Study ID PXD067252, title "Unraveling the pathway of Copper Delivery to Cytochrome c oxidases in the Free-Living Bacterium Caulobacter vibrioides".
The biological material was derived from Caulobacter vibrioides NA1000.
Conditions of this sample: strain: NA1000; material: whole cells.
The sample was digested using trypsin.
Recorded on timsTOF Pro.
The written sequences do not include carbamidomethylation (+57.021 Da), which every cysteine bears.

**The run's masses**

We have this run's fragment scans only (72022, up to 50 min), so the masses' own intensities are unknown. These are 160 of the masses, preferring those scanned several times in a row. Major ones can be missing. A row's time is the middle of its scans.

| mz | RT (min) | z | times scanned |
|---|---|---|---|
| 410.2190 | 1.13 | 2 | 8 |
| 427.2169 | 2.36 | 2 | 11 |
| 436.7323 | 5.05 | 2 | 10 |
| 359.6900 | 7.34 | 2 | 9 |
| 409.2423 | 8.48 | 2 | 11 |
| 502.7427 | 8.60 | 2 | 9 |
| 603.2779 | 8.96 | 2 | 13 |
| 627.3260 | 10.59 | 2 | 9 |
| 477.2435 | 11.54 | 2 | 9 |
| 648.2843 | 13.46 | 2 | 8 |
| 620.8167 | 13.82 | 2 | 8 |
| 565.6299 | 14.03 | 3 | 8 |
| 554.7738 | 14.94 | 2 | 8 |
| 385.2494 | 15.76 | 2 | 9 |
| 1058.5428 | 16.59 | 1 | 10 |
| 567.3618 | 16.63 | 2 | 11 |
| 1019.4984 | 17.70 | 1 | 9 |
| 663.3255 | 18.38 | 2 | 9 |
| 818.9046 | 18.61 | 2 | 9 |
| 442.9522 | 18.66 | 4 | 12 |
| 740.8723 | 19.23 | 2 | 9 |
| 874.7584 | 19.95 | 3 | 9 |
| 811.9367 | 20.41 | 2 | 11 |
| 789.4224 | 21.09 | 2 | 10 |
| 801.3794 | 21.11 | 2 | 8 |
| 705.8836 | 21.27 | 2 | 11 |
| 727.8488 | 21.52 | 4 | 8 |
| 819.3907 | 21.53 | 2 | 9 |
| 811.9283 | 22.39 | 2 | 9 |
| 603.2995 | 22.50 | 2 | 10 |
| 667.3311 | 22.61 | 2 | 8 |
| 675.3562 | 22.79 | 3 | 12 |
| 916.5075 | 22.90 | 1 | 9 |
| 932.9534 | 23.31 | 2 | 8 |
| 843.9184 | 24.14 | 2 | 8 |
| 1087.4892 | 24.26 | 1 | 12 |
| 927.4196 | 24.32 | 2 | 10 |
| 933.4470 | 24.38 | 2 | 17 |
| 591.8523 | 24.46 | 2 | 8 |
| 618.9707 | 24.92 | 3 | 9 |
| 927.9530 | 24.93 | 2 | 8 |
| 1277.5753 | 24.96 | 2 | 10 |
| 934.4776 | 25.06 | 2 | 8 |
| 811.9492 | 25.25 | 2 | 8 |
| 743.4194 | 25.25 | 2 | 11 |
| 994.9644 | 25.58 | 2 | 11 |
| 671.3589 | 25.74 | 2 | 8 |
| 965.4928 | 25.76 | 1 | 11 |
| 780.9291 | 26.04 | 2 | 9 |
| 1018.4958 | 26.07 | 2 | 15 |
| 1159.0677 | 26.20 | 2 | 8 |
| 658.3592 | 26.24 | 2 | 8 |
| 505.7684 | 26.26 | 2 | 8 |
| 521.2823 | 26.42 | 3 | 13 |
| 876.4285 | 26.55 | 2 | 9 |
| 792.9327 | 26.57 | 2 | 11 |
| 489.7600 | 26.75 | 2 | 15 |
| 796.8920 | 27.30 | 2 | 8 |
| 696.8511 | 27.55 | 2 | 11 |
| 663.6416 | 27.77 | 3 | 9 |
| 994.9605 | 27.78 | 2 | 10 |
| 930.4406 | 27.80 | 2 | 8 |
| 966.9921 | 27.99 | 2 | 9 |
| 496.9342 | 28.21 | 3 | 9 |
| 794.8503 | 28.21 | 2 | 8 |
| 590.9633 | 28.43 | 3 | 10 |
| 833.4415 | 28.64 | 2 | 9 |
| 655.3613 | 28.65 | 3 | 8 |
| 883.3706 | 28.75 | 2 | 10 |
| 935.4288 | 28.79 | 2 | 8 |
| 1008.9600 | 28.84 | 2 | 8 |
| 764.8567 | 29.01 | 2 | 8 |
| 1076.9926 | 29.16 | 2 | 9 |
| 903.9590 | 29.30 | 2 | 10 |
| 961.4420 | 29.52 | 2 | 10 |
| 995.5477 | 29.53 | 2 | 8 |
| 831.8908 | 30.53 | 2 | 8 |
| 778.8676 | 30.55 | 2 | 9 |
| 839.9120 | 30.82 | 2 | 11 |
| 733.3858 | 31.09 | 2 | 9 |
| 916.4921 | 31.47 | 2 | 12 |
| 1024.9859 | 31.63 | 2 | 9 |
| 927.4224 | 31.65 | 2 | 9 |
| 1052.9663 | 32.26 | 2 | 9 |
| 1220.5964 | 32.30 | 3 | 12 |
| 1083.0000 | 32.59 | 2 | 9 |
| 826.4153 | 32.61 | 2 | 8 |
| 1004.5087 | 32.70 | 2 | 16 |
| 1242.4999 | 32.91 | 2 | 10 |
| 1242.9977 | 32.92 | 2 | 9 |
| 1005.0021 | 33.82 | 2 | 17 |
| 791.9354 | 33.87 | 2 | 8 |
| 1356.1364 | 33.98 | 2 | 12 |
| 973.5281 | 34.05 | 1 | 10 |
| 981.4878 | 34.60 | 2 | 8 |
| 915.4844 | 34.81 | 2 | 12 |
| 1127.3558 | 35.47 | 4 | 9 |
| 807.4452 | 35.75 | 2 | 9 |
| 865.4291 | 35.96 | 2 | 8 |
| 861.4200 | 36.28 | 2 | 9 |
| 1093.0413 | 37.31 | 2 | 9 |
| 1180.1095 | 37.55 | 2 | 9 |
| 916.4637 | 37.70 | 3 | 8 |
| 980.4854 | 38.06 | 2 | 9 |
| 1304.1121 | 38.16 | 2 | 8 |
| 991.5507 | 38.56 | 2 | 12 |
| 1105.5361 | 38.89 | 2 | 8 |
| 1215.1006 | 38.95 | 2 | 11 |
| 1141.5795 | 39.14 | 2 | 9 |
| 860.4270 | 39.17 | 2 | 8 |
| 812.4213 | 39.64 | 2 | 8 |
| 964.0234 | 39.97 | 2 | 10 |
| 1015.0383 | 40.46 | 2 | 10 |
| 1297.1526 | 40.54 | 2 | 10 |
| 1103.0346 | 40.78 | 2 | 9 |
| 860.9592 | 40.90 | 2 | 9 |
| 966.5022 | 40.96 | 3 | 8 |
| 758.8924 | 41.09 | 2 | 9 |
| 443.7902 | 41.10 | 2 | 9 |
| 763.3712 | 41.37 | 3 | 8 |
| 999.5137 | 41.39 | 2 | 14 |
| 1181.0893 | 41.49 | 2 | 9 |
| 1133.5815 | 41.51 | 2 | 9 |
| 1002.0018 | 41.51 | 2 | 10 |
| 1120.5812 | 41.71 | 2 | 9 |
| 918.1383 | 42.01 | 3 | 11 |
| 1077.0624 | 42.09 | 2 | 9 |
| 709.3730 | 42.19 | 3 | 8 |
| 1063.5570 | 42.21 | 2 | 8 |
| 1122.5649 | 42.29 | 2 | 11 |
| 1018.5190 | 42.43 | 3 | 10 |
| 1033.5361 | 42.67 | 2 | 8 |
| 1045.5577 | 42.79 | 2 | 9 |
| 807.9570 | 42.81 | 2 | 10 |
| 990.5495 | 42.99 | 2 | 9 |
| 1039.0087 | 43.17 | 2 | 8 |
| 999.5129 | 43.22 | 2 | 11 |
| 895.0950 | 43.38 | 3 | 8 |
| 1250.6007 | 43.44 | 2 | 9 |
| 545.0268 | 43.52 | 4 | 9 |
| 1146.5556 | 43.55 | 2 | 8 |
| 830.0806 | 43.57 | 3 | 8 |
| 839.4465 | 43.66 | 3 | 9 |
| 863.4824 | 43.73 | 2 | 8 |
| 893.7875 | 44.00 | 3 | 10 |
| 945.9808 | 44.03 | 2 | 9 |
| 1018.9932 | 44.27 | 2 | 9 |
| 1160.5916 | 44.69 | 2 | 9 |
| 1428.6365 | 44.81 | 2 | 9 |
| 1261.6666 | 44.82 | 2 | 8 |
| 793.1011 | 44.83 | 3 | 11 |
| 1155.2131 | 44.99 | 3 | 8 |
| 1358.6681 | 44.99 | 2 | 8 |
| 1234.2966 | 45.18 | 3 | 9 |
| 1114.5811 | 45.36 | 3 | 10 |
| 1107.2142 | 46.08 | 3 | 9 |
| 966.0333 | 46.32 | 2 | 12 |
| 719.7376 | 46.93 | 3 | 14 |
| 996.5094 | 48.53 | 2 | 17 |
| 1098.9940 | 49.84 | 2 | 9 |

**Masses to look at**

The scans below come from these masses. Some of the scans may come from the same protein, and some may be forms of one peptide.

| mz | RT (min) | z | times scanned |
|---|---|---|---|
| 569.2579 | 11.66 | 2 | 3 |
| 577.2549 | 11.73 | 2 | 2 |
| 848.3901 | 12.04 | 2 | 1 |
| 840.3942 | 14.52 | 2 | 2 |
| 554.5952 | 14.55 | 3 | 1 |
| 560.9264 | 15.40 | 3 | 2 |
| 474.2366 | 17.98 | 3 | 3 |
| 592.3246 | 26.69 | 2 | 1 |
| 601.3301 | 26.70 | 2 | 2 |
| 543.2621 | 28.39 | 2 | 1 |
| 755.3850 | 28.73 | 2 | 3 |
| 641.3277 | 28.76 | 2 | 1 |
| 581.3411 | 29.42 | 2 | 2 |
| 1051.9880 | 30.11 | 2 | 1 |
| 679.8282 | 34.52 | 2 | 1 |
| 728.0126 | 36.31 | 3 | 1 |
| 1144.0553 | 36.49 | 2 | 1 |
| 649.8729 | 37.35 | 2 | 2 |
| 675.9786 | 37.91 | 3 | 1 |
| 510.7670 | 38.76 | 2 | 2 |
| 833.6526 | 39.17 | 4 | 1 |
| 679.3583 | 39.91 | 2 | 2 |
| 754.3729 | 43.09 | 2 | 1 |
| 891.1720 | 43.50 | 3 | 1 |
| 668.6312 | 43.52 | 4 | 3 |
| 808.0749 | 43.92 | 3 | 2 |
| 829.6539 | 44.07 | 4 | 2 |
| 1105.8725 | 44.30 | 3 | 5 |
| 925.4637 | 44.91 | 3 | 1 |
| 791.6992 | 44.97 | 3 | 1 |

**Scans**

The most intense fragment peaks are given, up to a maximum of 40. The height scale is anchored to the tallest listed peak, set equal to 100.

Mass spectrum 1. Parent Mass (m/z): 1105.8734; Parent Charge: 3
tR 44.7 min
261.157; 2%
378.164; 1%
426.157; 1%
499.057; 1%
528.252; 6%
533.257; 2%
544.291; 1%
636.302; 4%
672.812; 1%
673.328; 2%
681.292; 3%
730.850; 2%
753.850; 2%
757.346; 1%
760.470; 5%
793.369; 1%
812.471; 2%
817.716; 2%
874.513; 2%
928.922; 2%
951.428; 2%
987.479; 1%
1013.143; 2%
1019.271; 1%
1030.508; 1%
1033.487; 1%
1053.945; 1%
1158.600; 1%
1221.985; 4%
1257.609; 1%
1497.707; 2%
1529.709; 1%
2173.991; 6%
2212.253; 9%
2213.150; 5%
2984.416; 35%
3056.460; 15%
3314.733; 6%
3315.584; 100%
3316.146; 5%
Sequence: FLAPGTAYAHIAMEQAIADSGLSETELSHER
ID confidence: 0.30
Alternative assignments: FLAPGTAYAHIAMEQAIADSGLSETEISHER - 0.30
I/L variants: identical fragment masses.
Peak identities (top candidate): 3315.584 is precursor, 2984.416 is y28, 528.252 is y4, 2173.991 is y20, 261.157 is b2, 1497.707 is b29-18(2+), 672.812 is y12(2+), 1257.609 is y11, 757.346 is y14-17(2+)

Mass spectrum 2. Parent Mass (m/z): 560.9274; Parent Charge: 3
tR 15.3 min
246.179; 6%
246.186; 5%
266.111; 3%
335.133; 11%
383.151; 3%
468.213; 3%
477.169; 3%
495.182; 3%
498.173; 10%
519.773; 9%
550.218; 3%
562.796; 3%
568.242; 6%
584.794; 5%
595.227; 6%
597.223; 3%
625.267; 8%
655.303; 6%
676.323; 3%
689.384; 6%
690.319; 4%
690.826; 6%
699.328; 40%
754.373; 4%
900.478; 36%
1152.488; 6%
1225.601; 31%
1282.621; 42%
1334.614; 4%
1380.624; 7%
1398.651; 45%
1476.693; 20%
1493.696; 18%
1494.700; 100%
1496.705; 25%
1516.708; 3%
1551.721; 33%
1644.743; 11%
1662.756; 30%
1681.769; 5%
Sequence: EGPN[Deamidated]GGMHPNKADEVK
ID confidence: 0.95
Alternative assignments: none in contention
Peak identities: 1494.700 is y14, 1282.621 is y12, 699.328 is y13(2+), 900.478 is y8, 1551.721 is y15, 1225.601 is y11, 1476.693 is y14-18, 1380.624 is y13-17, 595.227 is PN[Deamidated]GGMH internal, 690.826 is y13-18(2+) M+1, 689.384 is y6, 655.303 is PNKADE internal, 246.179 is y2, 584.794 is y10(2+), 690.319 is y13-18(2+), 495.182 is b6-18, 383.151 is GGMH internal, 266.111 is b3-18

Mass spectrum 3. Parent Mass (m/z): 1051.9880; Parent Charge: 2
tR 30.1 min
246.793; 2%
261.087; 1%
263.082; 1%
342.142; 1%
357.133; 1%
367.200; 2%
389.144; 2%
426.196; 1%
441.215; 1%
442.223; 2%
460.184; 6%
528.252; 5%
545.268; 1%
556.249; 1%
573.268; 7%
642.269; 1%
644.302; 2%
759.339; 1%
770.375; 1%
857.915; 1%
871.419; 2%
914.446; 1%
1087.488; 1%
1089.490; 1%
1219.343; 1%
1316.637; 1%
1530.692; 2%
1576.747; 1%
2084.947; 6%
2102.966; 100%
Sequence: MEQAIADSGLSETELSHER
ID confidence: 0.50
Alternative assignments: MEQAIADSGLSETEISHER - 0.50
I/L variants: identical fragment masses.
Peak identities (top candidate): 573.268 is b5, 460.184 is b4, 528.252 is y4, 871.419 is y7, 644.302 is b6, 389.144 is b3, 442.223 is EQAI internal, 1530.692 is y14, 759.339 is b7, 441.215 is y3, 857.915 is y16(2+), 261.087 is b2, 1087.488 is y9, 556.249 is b5-17, 545.268 is a5, 770.375 is y6

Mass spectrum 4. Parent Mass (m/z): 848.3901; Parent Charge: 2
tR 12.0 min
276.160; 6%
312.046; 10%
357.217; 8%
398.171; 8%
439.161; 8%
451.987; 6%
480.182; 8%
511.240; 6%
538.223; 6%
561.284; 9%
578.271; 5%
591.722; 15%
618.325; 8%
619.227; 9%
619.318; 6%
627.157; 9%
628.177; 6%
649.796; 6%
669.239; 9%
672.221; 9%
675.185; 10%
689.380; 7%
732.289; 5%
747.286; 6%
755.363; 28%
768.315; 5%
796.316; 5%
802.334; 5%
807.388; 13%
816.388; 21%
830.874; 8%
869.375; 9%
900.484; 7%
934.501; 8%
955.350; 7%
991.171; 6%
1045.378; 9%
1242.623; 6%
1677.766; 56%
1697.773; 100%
Sequence: EGPNGGM[Oxidation]HPNKADEVK
ID confidence: 0.90
Alternative assignments: none in contention
Peak identities: 755.363 is y14(2+), 561.284 is y5, 357.217 is y3-18, 398.171 is b4, 900.484 is y8, 689.380 is y6, 768.315 is a8, 796.316 is b8

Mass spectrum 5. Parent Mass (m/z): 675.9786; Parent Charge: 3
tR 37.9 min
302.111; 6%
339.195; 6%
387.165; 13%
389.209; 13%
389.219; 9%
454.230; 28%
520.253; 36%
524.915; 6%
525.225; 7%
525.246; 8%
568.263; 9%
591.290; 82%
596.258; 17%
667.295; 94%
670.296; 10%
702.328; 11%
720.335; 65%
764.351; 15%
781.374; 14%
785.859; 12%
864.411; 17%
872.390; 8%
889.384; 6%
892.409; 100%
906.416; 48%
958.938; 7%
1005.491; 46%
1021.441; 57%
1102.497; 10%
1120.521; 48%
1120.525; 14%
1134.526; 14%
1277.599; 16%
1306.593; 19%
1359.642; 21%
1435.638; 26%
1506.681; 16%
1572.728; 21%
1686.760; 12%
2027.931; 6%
Sequence: CQVHAAPQIDWEAMVDR
ID confidence: 0.99
Alternative assignments: none in contention
Peak identities: 892.409 is b8, 667.295 is b6, 591.290 is y5, 720.335 is y6, 1021.441 is y8, 906.416 is y7, 1120.521 is b10, 1005.491 is b9, 520.253 is y4, 454.230 is PQID internal, 1435.638 is b12, 1359.642 is y11, 1306.593 is b11, 596.258 is b5, 864.411 is a8, 1506.681 is b13, 764.351 is b7, 1134.526 is y9, 387.165 is WEA internal, 702.328 is y6-18, 1102.497 is b10-18, 670.296 is precursor-17(3+), 568.263 is a5, 389.219 is y3, 525.225 is b4, 889.384 is y7-17, 302.111 is DW internal

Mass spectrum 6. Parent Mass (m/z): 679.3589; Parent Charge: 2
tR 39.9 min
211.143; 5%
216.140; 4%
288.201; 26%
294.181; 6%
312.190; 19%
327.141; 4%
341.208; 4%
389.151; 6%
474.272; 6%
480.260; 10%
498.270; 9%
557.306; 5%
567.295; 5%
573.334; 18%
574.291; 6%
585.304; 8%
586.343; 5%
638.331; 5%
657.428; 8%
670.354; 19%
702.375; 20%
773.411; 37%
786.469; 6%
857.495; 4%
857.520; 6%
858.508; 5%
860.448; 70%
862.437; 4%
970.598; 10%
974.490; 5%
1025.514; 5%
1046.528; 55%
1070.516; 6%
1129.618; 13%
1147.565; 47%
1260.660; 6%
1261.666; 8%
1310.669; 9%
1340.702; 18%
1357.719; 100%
Sequence: PLTWSAEVADLR
ID confidence: 0.99
Alternative assignments: none in contention
Peak identities: 860.448 is y8, 1046.528 is y9, 1147.565 is y10, 773.411 is y7, 288.201 is y2, 702.375 is y6, 312.190 is b3, 670.354 is precursor-18(2+), 573.334 is y5, 480.260 is b4-18, 498.270 is b4, 585.304 is b5, 1261.666 is y11 M+1, 1070.516 is b10, 574.291 is y10(2+), 294.181 is b3-18, 1260.660 is y11, 474.272 is y4, 567.295 is b5-18, 638.331 is b6-18, 557.306 is a5, 211.143 is b2

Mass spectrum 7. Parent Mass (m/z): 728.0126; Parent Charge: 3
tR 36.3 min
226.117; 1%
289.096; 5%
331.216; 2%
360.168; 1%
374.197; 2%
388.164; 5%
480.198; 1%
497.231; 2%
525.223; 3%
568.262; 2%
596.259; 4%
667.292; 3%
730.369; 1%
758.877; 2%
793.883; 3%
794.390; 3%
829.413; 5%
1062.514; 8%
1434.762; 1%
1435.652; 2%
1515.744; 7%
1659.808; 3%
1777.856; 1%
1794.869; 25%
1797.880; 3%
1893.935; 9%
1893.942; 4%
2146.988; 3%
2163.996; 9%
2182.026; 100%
Against scan 5, the neutral mass is about 156.10 Da heavier. Recurring here: that scan's b4, b5, b6 and b12. Shifted by that mass: that scan's y7 to 1062.514 (y8 here), y11 to 1515.744 (y12 here).
Sequence: CQVHAAPQIDWEAMVDRR
ID confidence: 0.90
Alternative assignments: none in contention
Peak identities: 2182.026 is precursor, 1794.869 is y15, 1062.514 is y8, 1515.744 is y12, 289.096 is b2, 829.413 is y14(2+), 388.164 is b3, 596.259 is b5, 1893.942 is y16, 525.223 is b4, 794.390 is y13(2+) M+1, 667.292 is b6, 793.883 is y13(2+), 497.231 is a4, 568.262 is a5, 374.197 is y6(2+), 331.216 is y2, 1435.652 is b12, 730.369 is y6-17, 1777.856 is y15-17, 360.168 is a3

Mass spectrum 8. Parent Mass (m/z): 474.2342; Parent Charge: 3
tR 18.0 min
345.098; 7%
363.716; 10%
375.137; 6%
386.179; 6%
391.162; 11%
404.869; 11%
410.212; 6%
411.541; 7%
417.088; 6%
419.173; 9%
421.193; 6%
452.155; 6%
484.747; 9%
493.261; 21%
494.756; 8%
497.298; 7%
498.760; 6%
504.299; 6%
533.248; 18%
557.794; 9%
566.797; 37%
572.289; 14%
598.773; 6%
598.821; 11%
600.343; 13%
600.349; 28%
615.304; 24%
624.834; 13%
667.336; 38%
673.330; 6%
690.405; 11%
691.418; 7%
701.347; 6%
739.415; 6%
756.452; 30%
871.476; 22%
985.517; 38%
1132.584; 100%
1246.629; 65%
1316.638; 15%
Sequence: SSNFNDRPAVASR
ID confidence: 0.99
Alternative assignments: none in contention
Peak identities: 1132.584 is y10, 1246.629 is y11, 667.336 is y12(2+), 985.517 is y9, 566.797 is y10(2+), 756.452 is y7, 600.349 is y6, 615.304 is y11-17(2+), 871.476 is y8, 493.261 is y9(2+), 533.248 is FNDR internal, 1316.638 is y12-17, 557.794 is y10-18(2+), 484.747 is y9-17(2+), 386.179 is NDR internal, 739.415 is y7-17

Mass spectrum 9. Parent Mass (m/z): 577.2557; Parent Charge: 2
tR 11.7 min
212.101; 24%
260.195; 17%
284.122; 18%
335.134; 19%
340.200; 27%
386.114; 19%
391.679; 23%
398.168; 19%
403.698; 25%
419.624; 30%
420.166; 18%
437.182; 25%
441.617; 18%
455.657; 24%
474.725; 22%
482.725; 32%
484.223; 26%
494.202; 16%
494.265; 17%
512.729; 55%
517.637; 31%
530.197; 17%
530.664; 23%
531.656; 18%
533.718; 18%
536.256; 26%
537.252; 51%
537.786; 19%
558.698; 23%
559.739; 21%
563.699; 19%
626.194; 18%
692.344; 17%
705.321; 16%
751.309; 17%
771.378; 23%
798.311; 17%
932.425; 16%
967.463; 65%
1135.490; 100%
Sequence: EGPNGGM[Oxidation]HPNK
ID confidence: 0.90
Alternative assignments: none in contention
Peak identities: 512.729 is y10(2+), 340.200 is y3-18, 484.223 is y9(2+), 437.182 is b5-18, 398.168 is b4, 284.122 is b3, 692.344 is y7-64, 494.202 is b6-18

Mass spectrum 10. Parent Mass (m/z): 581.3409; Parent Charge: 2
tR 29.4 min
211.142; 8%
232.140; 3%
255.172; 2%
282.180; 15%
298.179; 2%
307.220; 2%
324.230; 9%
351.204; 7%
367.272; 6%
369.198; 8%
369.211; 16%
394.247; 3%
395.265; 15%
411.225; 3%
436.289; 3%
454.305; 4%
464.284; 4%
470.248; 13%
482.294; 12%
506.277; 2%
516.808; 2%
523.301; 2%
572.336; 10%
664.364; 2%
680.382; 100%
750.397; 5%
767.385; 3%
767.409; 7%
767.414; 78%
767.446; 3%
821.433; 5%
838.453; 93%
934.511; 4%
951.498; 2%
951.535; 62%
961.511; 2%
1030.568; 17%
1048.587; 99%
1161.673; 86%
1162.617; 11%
Sequence: LPLASPLTHGR
ID confidence: 0.99
Alternative assignments: none in contention
Peak identities: 680.382 is y6, 1048.587 is y10, 838.453 is y8, 1161.673 is precursor, 767.414 is y7, 951.535 is y9, 1030.568 is y10-18, 369.211 is PLAS internal, 395.265 is b4, 282.180 is PLA internal, 470.248 is y4, 482.294 is b5, 572.336 is precursor-18(2+), 324.230 is b3, 211.142 is b2, 369.198 is y3, 367.272 is a4, 821.433 is y8-17, 934.511 is y9-17, 464.284 is b5-18, 232.140 is y2

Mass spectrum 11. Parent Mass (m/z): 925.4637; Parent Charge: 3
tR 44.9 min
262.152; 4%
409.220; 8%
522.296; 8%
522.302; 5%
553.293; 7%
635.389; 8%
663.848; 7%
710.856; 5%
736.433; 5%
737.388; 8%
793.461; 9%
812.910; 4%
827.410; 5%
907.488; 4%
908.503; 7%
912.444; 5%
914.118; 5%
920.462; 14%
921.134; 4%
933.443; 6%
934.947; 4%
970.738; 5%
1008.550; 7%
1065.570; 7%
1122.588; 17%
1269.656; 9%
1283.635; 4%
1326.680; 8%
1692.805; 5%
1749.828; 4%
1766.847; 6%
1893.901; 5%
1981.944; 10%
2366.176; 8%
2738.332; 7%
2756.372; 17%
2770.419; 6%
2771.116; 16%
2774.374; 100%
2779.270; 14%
Sequence: VDKPLETVMSNSFGFGGTNGTLIFSR
ID confidence: 0.99
Alternative assignments: none in contention
Peak identities: 2774.374 is precursor, 1122.588 is y11, 1981.944 is b19, 793.461 is y7, 1269.656 is y12, 635.389 is y5, 1326.680 is y13, 2366.176 is b23, 409.220 is y3, 737.388 is y14(2+), 1008.550 is y9, 553.293 is y11-17(2+), 663.848 is y13(2+), 1065.570 is y10, 1766.847 is b17, 522.302 is y4, 1692.805 is b16-17, 736.433 is y6, 262.152 is y2, 907.488 is y8, 1283.635 is b12-18, 1749.828 is b17-17

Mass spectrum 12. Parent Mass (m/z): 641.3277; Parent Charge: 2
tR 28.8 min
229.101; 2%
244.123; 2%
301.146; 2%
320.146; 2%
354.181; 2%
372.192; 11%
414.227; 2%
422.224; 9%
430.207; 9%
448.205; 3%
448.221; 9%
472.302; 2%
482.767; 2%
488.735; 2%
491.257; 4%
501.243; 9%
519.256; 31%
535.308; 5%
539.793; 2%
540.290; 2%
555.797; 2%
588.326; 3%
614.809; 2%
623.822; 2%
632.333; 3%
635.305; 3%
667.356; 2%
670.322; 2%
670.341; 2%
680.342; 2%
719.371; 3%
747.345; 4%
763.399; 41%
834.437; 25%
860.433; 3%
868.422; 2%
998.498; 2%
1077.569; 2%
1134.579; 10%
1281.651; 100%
Sequence: FGDKAPMISSTK
ID confidence: 0.99
Alternative assignments: none in contention
Peak identities: 1281.651 is precursor, 763.399 is y7, 519.256 is b5, 834.437 is y8, 1134.579 is y11, 422.224 is y4, 430.207 is b4-18, 448.221 is b4, 501.243 is b5-18, 535.308 is y5, 747.345 is b7, 491.257 is a5, 860.433 is b8, 229.101 is PM internal, 1077.569 is y10

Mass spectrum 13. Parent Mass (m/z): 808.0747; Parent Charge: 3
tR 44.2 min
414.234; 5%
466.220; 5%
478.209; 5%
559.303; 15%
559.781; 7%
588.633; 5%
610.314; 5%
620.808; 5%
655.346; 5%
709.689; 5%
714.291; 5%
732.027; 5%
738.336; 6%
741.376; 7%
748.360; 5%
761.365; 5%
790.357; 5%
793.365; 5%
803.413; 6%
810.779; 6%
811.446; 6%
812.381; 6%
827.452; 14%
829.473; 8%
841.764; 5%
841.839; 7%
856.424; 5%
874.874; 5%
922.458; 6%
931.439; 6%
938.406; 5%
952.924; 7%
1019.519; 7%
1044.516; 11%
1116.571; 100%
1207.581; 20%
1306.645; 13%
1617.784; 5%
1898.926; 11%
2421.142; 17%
Sequence: MKAGDEWILYVPPALGYGAQDK
ID confidence: 0.90
Alternative assignments: none in contention
Peak identities: 1116.571 is y11, 1207.581 is b10, 1306.645 is b11, 1044.516 is b9, 1019.519 is y10, 738.336 is y7, 931.439 is b8, 922.458 is y9, 466.220 is b8(2+)

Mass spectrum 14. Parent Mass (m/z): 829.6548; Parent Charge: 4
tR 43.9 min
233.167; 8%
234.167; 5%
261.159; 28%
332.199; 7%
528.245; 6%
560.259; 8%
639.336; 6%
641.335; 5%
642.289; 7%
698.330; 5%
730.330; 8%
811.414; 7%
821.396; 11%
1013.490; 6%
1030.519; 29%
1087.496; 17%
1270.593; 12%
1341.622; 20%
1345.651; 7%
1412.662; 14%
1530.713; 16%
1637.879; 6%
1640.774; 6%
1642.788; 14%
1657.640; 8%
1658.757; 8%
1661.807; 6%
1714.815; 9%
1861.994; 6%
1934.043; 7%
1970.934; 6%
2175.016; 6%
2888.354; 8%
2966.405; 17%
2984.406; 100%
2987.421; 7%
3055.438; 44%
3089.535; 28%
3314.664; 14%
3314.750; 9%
Sequence: FLAPGTAYAHIAMEQAIADSGLSETELSHER
ID confidence: 0.45
Alternative assignments: FLAPGTAYAHIAMEQAIADSGLSETEISHER - 0.45
I/L variants: identical fragment masses.
Peak identities (top candidate): 2984.406 is y28, 3055.438 is y29, 261.159 is b2, 1087.496 is y9, 2966.405 is y28-18, 1530.713 is y14, 1714.815 is y16, 730.330 is y13(2+), 233.167 is a2, 332.199 is b3, 528.245 is y4, 641.335 is y5

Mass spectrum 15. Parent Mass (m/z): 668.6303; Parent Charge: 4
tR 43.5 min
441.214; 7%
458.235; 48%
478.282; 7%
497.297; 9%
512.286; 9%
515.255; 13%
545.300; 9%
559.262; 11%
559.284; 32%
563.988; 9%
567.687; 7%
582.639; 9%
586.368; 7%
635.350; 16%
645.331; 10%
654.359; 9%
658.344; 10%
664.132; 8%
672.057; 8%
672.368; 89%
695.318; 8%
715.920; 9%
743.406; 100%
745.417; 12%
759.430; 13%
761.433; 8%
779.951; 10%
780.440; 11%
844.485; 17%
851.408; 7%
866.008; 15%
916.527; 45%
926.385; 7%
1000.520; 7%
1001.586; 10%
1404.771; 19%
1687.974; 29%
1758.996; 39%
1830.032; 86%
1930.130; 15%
Sequence: SIPTHVILHPHTALIGAAVALTPEGR
ID confidence: 0.90
Alternative assignments: none in contention
Peak identities: 743.406 is y7, 672.368 is y6, 1830.032 is b18, 458.235 is y4, 1758.996 is b17, 559.284 is y5, 1687.974 is b16, 1404.771 is b13, 844.485 is b16(2+), 635.350 is b6, 759.430 is b14(2+), 780.440 is y16-17(2+), 654.359 is y6-18, 512.286 is y11-18(2+), 664.132 is precursor-18(4+), 441.214 is y4-17

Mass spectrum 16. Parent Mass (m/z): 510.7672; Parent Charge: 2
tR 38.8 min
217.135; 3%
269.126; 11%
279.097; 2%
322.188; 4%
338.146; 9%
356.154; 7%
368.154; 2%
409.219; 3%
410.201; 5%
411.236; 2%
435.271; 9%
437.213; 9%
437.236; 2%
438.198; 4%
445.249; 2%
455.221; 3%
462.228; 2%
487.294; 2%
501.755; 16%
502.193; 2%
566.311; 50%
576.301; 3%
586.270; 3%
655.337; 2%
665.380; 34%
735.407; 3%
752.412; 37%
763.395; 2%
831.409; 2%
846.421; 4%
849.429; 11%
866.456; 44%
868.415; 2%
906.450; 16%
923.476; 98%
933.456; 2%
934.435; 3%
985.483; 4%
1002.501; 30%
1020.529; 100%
Sequence: PGNSVMIFR
ID confidence: 0.99
Alternative assignments: none in contention
Peak identities: 1020.529 is precursor, 923.476 is y8, 566.311 is y4, 866.456 is y7, 752.412 is y6, 665.380 is y5, 906.450 is y8-17, 501.755 is precursor-18(2+), 269.126 is b3, 849.429 is y7-17, 338.146 is b4-18, 437.213 is b5-18, 435.271 is y3, 356.154 is b4, 322.188 is y2, 438.198 is b5-17, 846.421 is b8, 455.221 is b5, 586.270 is b6

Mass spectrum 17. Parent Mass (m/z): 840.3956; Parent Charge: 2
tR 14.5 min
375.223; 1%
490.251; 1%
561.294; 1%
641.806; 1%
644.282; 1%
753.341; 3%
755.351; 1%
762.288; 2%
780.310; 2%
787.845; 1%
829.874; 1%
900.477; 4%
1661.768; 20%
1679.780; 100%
Compared with scan 4, this peptide measures about 15.99 Da lighter. The peaks in common include scan 4's y5 and y8. Moved by the same mass: scan 4's b8 to 780.310.
Sequence: EGPNGGMHPNKADEVK
ID confidence: 0.90
Alternative assignments: none in contention
Peak identities: 1679.780 is precursor, 900.477 is y8, 780.310 is b8, 490.251 is y4, 641.806 is y12(2+), 644.282 is b13-18(2+), 561.294 is y5, 375.223 is y3

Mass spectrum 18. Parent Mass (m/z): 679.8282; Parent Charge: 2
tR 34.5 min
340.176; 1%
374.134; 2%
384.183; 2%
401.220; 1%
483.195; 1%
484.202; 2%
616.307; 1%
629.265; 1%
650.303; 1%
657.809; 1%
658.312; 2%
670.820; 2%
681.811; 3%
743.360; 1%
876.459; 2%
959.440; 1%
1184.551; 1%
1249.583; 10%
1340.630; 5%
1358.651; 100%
Sequence: HT[Dehydrated]FDFLTNPER
ID confidence: 0.25
Alternative assignments: HTFD[Dehydrated]FLTNPER - 0.10
The site of the modification is ambiguous.
Peak identities (top candidate): 1358.651 is precursor, 384.183 is y3-17, 876.459 is y7, 670.820 is precursor-18(2+), 340.176 is a3, 616.307 is y5, 401.220 is y3, 743.360 is b6, 1184.551 is b10, 483.195 is b4

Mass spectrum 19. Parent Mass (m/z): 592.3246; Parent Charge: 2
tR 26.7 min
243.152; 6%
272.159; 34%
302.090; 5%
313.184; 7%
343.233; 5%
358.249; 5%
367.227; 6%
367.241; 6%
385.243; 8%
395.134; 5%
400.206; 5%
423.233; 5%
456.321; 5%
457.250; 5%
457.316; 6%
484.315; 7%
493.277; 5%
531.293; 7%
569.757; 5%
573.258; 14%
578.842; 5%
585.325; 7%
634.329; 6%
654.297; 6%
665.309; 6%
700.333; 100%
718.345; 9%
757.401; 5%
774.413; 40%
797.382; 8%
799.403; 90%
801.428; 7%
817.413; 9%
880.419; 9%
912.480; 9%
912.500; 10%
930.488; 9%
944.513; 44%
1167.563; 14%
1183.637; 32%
Sequence: TGLIVGSGGPST[Dehydrated]R
ID confidence: 0.15
Alternative assignments: TGLIVGSGGPS[Dehydrated]TR - 0.10; TGLIVGS[Dehydrated]GGPSTR - 0.10
The site of the modification is ambiguous.
Peak identities (top candidate): 700.333 is y8, 799.403 is y9, 272.159 is b3, 1183.637 is precursor, 912.500 is y10, 385.243 is b4, 484.315 is b5, 367.227 is b4-18, 400.206 is y9(2+)

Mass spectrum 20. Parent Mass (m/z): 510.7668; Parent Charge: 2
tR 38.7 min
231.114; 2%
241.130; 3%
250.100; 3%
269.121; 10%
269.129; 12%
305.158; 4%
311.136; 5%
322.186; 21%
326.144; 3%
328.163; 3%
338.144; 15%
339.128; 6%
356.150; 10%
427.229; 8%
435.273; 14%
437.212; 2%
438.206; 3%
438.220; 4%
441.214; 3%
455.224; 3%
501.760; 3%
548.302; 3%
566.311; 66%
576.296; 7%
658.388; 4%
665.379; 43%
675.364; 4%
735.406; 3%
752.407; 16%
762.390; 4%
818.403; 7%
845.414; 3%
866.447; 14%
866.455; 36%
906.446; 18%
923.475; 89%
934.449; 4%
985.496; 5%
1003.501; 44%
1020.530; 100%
Same precursor as scan 16 and at about the same time. The peaks in common include scan 16's b5, y2, y3, y4, y5, y6, y7 and y8.
Sequence: PGNSVMIFR
ID confidence: 0.99
Alternative assignments: none in contention
Peak identities: 1020.530 is precursor, 923.475 is y8, 566.311 is y4, 665.379 is y5, 866.455 is y7, 322.186 is y2, 906.446 is y8-17, 752.407 is y6, 338.144 is b4-18, 435.273 is y3, 269.121 is b3, 427.229 is a5, 339.128 is b4-17, 305.158 is y2-17, 241.130 is a3, 501.760 is precursor-18(2+), 548.302 is y4-18, 455.224 is b5, 231.114 is VM internal, 437.212 is b5-18

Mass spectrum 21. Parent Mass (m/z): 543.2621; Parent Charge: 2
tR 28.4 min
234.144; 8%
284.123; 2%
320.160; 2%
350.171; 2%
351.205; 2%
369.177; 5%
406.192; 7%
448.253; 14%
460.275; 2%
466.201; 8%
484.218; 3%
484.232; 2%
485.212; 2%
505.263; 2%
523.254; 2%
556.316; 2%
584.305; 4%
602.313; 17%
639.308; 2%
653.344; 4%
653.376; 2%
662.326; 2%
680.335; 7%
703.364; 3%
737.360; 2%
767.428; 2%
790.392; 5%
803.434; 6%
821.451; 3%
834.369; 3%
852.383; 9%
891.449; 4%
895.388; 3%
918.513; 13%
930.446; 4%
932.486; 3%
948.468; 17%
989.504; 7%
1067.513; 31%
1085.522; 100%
Sequence: HGTSTPVGDSK
ID confidence: 0.99
Alternative assignments: none in contention
Peak identities: 1085.522 is precursor, 948.468 is y10, 602.313 is y6, 852.383 is b9, 466.201 is b5-18, 234.144 is y2, 680.335 is b7, 406.192 is y4, 369.177 is b8(2+), 790.392 is y8, 891.449 is y9, 930.446 is y10-18, 584.305 is y6-18, 484.218 is b5, 834.369 is b9-18, 703.364 is y7, 505.263 is y5, 737.360 is b8, 662.326 is b7-18

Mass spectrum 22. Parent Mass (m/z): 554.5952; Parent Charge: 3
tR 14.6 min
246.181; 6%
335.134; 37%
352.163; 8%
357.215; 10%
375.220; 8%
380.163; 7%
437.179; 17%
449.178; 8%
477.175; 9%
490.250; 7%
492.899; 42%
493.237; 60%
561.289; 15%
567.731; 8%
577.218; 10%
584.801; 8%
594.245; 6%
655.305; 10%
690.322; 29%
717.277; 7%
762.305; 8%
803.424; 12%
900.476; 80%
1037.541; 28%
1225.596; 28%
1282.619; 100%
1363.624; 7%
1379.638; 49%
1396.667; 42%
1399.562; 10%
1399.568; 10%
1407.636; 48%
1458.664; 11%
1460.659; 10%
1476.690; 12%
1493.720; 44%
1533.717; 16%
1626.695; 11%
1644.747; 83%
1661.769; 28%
Against scan 17, the neutral mass is about 18.01 Da lighter. The peaks in common include that scan's y3, y4, y5 and y8. Moved by the same mass: scan 17's b8 to 762.305.
Sequence: [Glu->pyro-Glu]-EGPNGGMHPNKADEVK
ID confidence: 0.70
Alternative assignments: none in contention
Peak identities: 1282.619 is y12, 900.476 is y8, 1379.638 is y13-17, 1493.720 is y14, 1396.667 is y13, 690.322 is y13-17(2+), 1225.596 is y11, 1037.541 is y9, 1661.769 is precursor, 437.179 is b5, 1533.717 is y15-17, 561.289 is y5, 1476.690 is y14-17, 803.424 is y7, 655.305 is PNKADE internal, 357.215 is y3-18, 1399.568 is b14-17, 477.175 is b6-17, 762.305 is b8, 584.801 is y10(2+), 352.163 is a4, 375.220 is y3, 490.250 is y4, 380.163 is b4, 594.245 is PNGGMH internal, 246.181 is y2

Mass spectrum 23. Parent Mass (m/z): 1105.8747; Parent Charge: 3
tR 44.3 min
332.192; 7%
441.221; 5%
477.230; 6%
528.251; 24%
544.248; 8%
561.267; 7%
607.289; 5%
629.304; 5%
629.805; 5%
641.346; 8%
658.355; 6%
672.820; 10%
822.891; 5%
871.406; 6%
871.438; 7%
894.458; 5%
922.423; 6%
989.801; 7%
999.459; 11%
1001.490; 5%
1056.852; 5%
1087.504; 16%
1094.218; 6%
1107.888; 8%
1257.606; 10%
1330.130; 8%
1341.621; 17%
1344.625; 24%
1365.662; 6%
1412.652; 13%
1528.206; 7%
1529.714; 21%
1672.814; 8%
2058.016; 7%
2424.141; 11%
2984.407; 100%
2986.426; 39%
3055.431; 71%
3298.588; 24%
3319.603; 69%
Sequence: FLAPGTAYAHIAMEQAIADSGLSETELSHER
ID confidence: 0.45
Alternative assignments: FLAPGTAYAHIAMEQAIADSGLSETEISHER - 0.45
I/L variants: identical fragment masses.
Peak identities (top candidate): 2984.407 is y28, 3055.431 is y29, 528.251 is y4, 1344.625 is y12, 1087.504 is y9, 2424.141 is y22, 1257.606 is y11, 672.820 is y12(2+), 1672.814 is b16, 641.346 is y5, 544.248 is y9(2+), 561.267 is PGTAYA internal, 871.438 is y7, 332.192 is b3, 1528.206 is y29(2+), 658.355 is b7, 441.221 is y3, 1056.852 is y30(3+), 629.304 is y11(2+), 629.805 is y11(2+) M+1

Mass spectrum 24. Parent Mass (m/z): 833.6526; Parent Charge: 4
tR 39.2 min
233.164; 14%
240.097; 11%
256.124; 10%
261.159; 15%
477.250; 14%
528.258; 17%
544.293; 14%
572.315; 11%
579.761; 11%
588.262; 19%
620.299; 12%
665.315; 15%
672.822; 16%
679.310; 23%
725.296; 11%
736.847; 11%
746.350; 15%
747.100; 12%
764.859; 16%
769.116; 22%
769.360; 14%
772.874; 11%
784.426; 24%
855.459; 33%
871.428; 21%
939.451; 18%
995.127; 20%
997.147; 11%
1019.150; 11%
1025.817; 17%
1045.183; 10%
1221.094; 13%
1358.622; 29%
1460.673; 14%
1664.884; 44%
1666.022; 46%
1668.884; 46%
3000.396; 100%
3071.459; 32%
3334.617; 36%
Sequence: FLAPGTAYAHIAM[Oxidation]EQAIADSGLSETELSHER
ID confidence: 0.30
Alternative assignments: FLAPGTAYAHIAM[Oxidation]EQAIADSGLSETEISHER - 0.30
I/L variants: identical fragment masses.
Peak identities (top candidate): 3000.396 is y28, 3071.459 is y29, 871.428 is y7, 528.258 is y4, 672.822 is y12(2+), 261.159 is b2, 233.164 is a2, 620.299 is y11-18(2+)

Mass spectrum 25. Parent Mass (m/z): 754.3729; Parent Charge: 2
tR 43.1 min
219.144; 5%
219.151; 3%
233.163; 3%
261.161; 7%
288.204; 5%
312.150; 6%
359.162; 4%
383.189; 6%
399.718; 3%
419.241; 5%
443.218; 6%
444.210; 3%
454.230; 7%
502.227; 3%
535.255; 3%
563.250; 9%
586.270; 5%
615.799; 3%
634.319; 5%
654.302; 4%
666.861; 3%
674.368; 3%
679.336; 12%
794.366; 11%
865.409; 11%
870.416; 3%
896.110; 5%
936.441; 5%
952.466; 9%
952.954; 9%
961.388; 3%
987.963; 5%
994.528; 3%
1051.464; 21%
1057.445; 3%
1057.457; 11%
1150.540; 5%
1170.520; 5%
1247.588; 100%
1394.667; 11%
Sequence: none found

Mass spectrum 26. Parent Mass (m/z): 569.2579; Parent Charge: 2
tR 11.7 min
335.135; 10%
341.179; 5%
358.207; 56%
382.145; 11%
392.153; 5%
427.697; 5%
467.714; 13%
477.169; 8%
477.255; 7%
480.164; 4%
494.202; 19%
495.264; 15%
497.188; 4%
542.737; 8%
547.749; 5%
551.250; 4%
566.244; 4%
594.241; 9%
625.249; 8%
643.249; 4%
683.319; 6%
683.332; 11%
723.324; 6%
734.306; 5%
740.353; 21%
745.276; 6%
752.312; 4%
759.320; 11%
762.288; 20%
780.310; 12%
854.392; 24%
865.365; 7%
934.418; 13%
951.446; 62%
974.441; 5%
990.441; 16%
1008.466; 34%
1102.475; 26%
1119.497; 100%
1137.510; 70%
Relative to scan 2, the neutral mass is about 543.26 Da lighter. Moved by the same mass, divided by the ion's charge: that scan's y13(2+) to 427.697 (y8(2+) here), y14 to 951.446 (y9 here), y15 to 1008.466 (y10 here).
Sequence: EGPNGGMHPNK
ID confidence: 0.99
Alternative assignments: none in contention
Peak identities: 1137.510 is precursor, 951.446 is y9, 358.207 is y3, 1008.466 is y10, 854.392 is y8, 740.353 is y7, 762.288 is b8-18, 494.202 is b6-18, 495.264 is y4, 934.418 is y9-17, 467.714 is y9-17(2+), 780.310 is b8, 683.332 is y6, 382.145 is b8-17(2+), 594.241 is PNGGMH internal, 625.249 is b7-18, 477.255 is y4-18, 723.324 is y7-17, 341.179 is y3-17, 427.697 is y8(2+), 752.312 is a8, 643.249 is b7

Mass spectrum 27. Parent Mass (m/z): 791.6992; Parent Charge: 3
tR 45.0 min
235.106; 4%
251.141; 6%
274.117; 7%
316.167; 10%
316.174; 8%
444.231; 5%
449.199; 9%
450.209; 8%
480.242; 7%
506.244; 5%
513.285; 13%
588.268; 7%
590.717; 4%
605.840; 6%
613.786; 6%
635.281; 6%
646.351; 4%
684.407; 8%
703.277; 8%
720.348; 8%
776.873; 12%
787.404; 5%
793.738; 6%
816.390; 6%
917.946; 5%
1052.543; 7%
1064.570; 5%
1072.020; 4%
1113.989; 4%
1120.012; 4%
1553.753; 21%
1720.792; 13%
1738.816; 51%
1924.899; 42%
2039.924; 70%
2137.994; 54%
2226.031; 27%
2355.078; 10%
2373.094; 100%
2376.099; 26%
Sequence: FSVDWWNTLHQGSSTFFADK
ID confidence: 0.90
Alternative assignments: none in contention
Peak identities: 2373.094 is precursor, 2039.924 is y17, 1738.816 is y15, 1924.899 is y16, 2226.031 is y19, 1720.792 is y15-18, 776.873 is y14(2+), 316.167 is b3-18, 449.199 is b4, 480.242 is y4, 635.281 is b5, 1113.989 is b19(2+), 235.106 is b2

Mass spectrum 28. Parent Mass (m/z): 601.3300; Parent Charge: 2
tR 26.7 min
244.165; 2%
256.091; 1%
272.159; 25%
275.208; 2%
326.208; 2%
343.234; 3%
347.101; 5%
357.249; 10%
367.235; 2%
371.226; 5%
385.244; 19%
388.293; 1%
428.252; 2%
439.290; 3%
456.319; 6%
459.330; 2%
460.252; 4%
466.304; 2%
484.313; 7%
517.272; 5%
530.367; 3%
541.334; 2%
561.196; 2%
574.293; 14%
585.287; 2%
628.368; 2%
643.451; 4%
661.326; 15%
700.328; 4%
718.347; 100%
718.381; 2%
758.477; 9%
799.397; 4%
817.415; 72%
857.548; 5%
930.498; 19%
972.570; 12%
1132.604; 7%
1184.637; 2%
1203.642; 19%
Sequence: TGLIVGSGGPSTR
ID confidence: 0.99
Alternative assignments: none in contention
Peak identities: 718.347 is y8, 817.415 is y9, 272.159 is b3, 930.498 is y10, 385.244 is b4, 661.326 is y7, 574.293 is y6, 357.249 is a4, 484.313 is b5, 456.319 is a5, 517.272 is y5, 460.252 is y4, 799.397 is y9-18, 244.165 is a3, 466.304 is b5-18, 367.235 is b4-18, 541.334 is b6, 628.368 is b7
Likely also present: ACDVDLAALKK/2 at m/z 602.32, with 275.208 is y2, 347.101 is b3, 388.293 is y3, 459.330 is y4, 530.367 is y5, 561.196 is b5, 643.451 is y6, 758.477 is y7, 857.548 is y8, 972.570 is y9, 1132.604 is y10

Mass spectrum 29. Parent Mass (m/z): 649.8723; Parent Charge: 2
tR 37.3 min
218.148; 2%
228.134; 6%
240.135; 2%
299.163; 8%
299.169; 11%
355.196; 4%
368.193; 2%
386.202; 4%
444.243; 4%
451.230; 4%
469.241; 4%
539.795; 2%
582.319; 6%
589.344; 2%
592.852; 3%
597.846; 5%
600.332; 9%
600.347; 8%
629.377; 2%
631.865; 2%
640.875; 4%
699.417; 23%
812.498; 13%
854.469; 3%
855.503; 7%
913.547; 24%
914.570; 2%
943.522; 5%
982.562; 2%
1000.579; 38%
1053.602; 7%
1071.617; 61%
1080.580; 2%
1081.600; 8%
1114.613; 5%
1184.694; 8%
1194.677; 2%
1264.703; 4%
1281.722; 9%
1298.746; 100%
Sequence: unidentified

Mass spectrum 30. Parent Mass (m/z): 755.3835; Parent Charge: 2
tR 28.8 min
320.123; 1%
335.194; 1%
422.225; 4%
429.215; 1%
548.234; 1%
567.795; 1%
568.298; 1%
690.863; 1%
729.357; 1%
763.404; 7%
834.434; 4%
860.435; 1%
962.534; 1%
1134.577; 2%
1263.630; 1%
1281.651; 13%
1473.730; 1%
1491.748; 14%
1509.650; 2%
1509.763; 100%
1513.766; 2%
Relative to scan 12, the neutral mass is about 228.11 Da heavier. Shared peaks include that scan's y4, y7, y8 and y11.
Sequence: EVFGDKAPMISSTK
ID confidence: 0.99
Alternative assignments: none in contention
Peak identities: 1509.763 is precursor, 1281.651 is y12, 763.404 is y7, 422.225 is y4, 834.434 is y8, 1134.577 is y11, 729.357 is b7-18, 962.534 is y9, 320.123 is FGD internal, 1263.630 is y12-18, 548.234 is b5, 335.194 is y3, 690.863 is y13(2+), 568.298 is y11(2+) M+1, 567.795 is y11(2+), 429.215 is PMIS internal

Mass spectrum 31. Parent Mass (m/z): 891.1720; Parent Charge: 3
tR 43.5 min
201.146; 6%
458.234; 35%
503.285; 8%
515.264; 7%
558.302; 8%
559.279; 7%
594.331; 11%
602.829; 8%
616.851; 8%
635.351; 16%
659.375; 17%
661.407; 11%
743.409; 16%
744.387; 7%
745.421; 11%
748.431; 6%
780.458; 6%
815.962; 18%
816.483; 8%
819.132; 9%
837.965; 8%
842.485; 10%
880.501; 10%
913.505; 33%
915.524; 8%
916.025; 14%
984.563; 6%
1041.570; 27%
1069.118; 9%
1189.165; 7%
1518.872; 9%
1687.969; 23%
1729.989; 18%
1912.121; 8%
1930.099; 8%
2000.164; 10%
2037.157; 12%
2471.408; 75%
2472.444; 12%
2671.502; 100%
Same neutral mass as scan 15, in a different charge state and at about the same time. The peaks in common include that scan's b6, b16, y4, y5 and y7.
Sequence: SIPTHVILHPHTALIGAAVALTPEGR
ID confidence: 0.90
Alternative assignments: none in contention
Peak identities: 2671.502 is precursor, 2471.408 is y24, 458.234 is y4, 913.505 is y9, 1041.570 is y11, 1687.969 is b16, 815.962 is b15(2+), 635.351 is b6, 743.409 is y7, 916.025 is b18(2+) M+1, 2037.157 is y20, 661.407 is PTHVIL internal, 2000.164 is b20, 842.485 is y8, 915.524 is b18(2+), 616.851 is b11(2+), 559.279 is y5, 984.563 is y10, 748.431 is b7

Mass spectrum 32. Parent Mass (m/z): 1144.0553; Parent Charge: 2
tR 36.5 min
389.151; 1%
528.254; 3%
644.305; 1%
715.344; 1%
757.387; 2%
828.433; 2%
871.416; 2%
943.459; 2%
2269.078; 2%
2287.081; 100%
Sequence: IAMEQAIADSGLSETELSHER
ID confidence: 0.45
Alternative assignments: IAMEQAIADSGLSETEISHER - 0.45
I/L variants: identical fragment masses.
Peak identities (top candidate): 2287.081 is precursor, 528.254 is y4, 871.416 is y7, 757.387 is b7, 828.433 is b8, 943.459 is b9, 644.305 is b6

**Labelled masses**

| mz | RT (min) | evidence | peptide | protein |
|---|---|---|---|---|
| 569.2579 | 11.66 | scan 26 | EGPNGGMHPNK | Peptidyl-prolyl cis-trans isomerase (Q9A2C9) |
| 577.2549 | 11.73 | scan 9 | EGPNGGM[Oxidation]HPNK | Peptidyl-prolyl cis-trans isomerase (Q9A2C9) |
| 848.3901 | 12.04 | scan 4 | EGPNGGM[Oxidation]HPNKADEVK | Peptidyl-prolyl cis-trans isomerase (Q9A2C9) |
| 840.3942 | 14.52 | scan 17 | EGPNGGMHPNKADEVK | Peptidyl-prolyl cis-trans isomerase (Q9A2C9) |
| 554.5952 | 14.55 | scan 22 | [Glu->pyro-Glu]-EGPNGGMHPNKADEVK (uncertain) | Peptidyl-prolyl cis-trans isomerase (Q9A2C9), if the peptide is right |
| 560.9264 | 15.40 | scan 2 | EGPN[Deamidated]GGMHPNKADEVK | Peptidyl-prolyl cis-trans isomerase (Q9A2C9) |
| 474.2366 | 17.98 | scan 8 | SSNFNDRPAVASR | 3-oxoacyl-[acyl-carrier-protein] synthase 1 (A0A0H3CCM3) |
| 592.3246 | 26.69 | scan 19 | TGLIVGSGGPST[Dehydrated]R (only a guess) | 3-oxoacyl-[acyl-carrier-protein] synthase 1 (A0A0H3CCM3), if the peptide is right |
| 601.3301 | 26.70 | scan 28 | TGLIVGSGGPSTR | 3-oxoacyl-[acyl-carrier-protein] synthase 1 (A0A0H3CCM3) |
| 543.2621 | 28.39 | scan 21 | HGTSTPVGDSK | 3-oxoacyl-[acyl-carrier-protein] synthase 1 (A0A0H3CCM3) |
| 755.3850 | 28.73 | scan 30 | EVFGDKAPMISSTK | 3-oxoacyl-[acyl-carrier-protein] synthase 1 (A0A0H3CCM3) |
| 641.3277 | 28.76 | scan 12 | FGDKAPMISSTK | 3-oxoacyl-[acyl-carrier-protein] synthase 1 (A0A0H3CCM3) |
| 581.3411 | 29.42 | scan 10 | LPLASPLTHGR | hdaA |
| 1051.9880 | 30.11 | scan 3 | MEQAIADSGLSETELSHER (I or L uncertain) | 3-oxoacyl-[acyl-carrier-protein] synthase 1 (A0A0H3CCM3) |
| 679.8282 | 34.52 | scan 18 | HT[Dehydrated]FDFLTNPER (only a guess) | ccmC, if the peptide is right |
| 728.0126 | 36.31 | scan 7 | CQVHAAPQIDWEAMVDRR | 3-oxoacyl-[acyl-carrier-protein] synthase 1 (A0A0H3CCM3) |
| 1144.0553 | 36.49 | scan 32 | IAMEQAIADSGLSETELSHER (I or L uncertain) | 3-oxoacyl-[acyl-carrier-protein] synthase 1 (A0A0H3CCM3) |
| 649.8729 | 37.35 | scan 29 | unknown | - |
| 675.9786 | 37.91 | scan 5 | CQVHAAPQIDWEAMVDR | 3-oxoacyl-[acyl-carrier-protein] synthase 1 (A0A0H3CCM3) |
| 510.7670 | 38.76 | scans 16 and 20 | PGNSVMIFR | Peptidyl-prolyl cis-trans isomerase (Q9A2C9) |
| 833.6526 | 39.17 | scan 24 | FLAPGTAYAHIAM[Oxidation]EQAIADSGLSETELSHER (only a guess) | 3-oxoacyl-[acyl-carrier-protein] synthase 1 (A0A0H3CCM3), if the peptide is right |
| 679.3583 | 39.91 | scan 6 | PLTWSAEVADLR | hdaA |
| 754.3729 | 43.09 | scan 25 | unknown | - |
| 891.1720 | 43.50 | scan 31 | SIPTHVILHPHTALIGAAVALTPEGR | glk |
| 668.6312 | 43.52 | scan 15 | SIPTHVILHPHTALIGAAVALTPEGR | glk |
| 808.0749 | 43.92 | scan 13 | MKAGDEWILYVPPALGYGAQDK | Peptidyl-prolyl cis-trans isomerase (Q9A2C9) |
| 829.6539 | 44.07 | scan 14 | FLAPGTAYAHIAMEQAIADSGLSETELSHER (I or L uncertain) | 3-oxoacyl-[acyl-carrier-protein] synthase 1 (A0A0H3CCM3) |
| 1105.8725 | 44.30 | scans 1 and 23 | FLAPGTAYAHIAMEQAIADSGLSETELSHER (I or L uncertain) | 3-oxoacyl-[acyl-carrier-protein] synthase 1 (A0A0H3CCM3) |
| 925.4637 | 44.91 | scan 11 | VDKPLETVMSNSFGFGGTNGTLIFSR | 3-oxoacyl-[acyl-carrier-protein] synthase 1 (A0A0H3CCM3) |
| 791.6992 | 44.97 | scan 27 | FSVDWWNTLHQGSSTFFADK | ccmC |

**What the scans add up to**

- Scans 2, 4, 9, 13, 16, 17, 20 and 26: 4 peptides of Peptidyl-prolyl cis-trans isomerase (CC_3636, Q9A2C9). These scans cover residues 72-87, 128-149 and 153-161 of its 177 residues. Scan 22 may belong here too.
- Scans 3, 5, 7, 8, 11, 12, 14, 21, 23, 28, 30 and 32: 11 peptides of 3-oxoacyl-[acyl-carrier-protein] synthase 1 (CCNA_03835, A0A0H3CCM3). These scans cover residues 46-63, 67-110, 206-218, 297-307, 314-327 and 377-402 of its 403 residues. Scans 1, 19 and 24 may belong here too.
- Scans 6 and 10: 2 peptides of Chromosome replication regulator protein HdaA (hdaA, A0A0H3C884). These scans cover residues 7-17 and 131-142 of its 230 residues.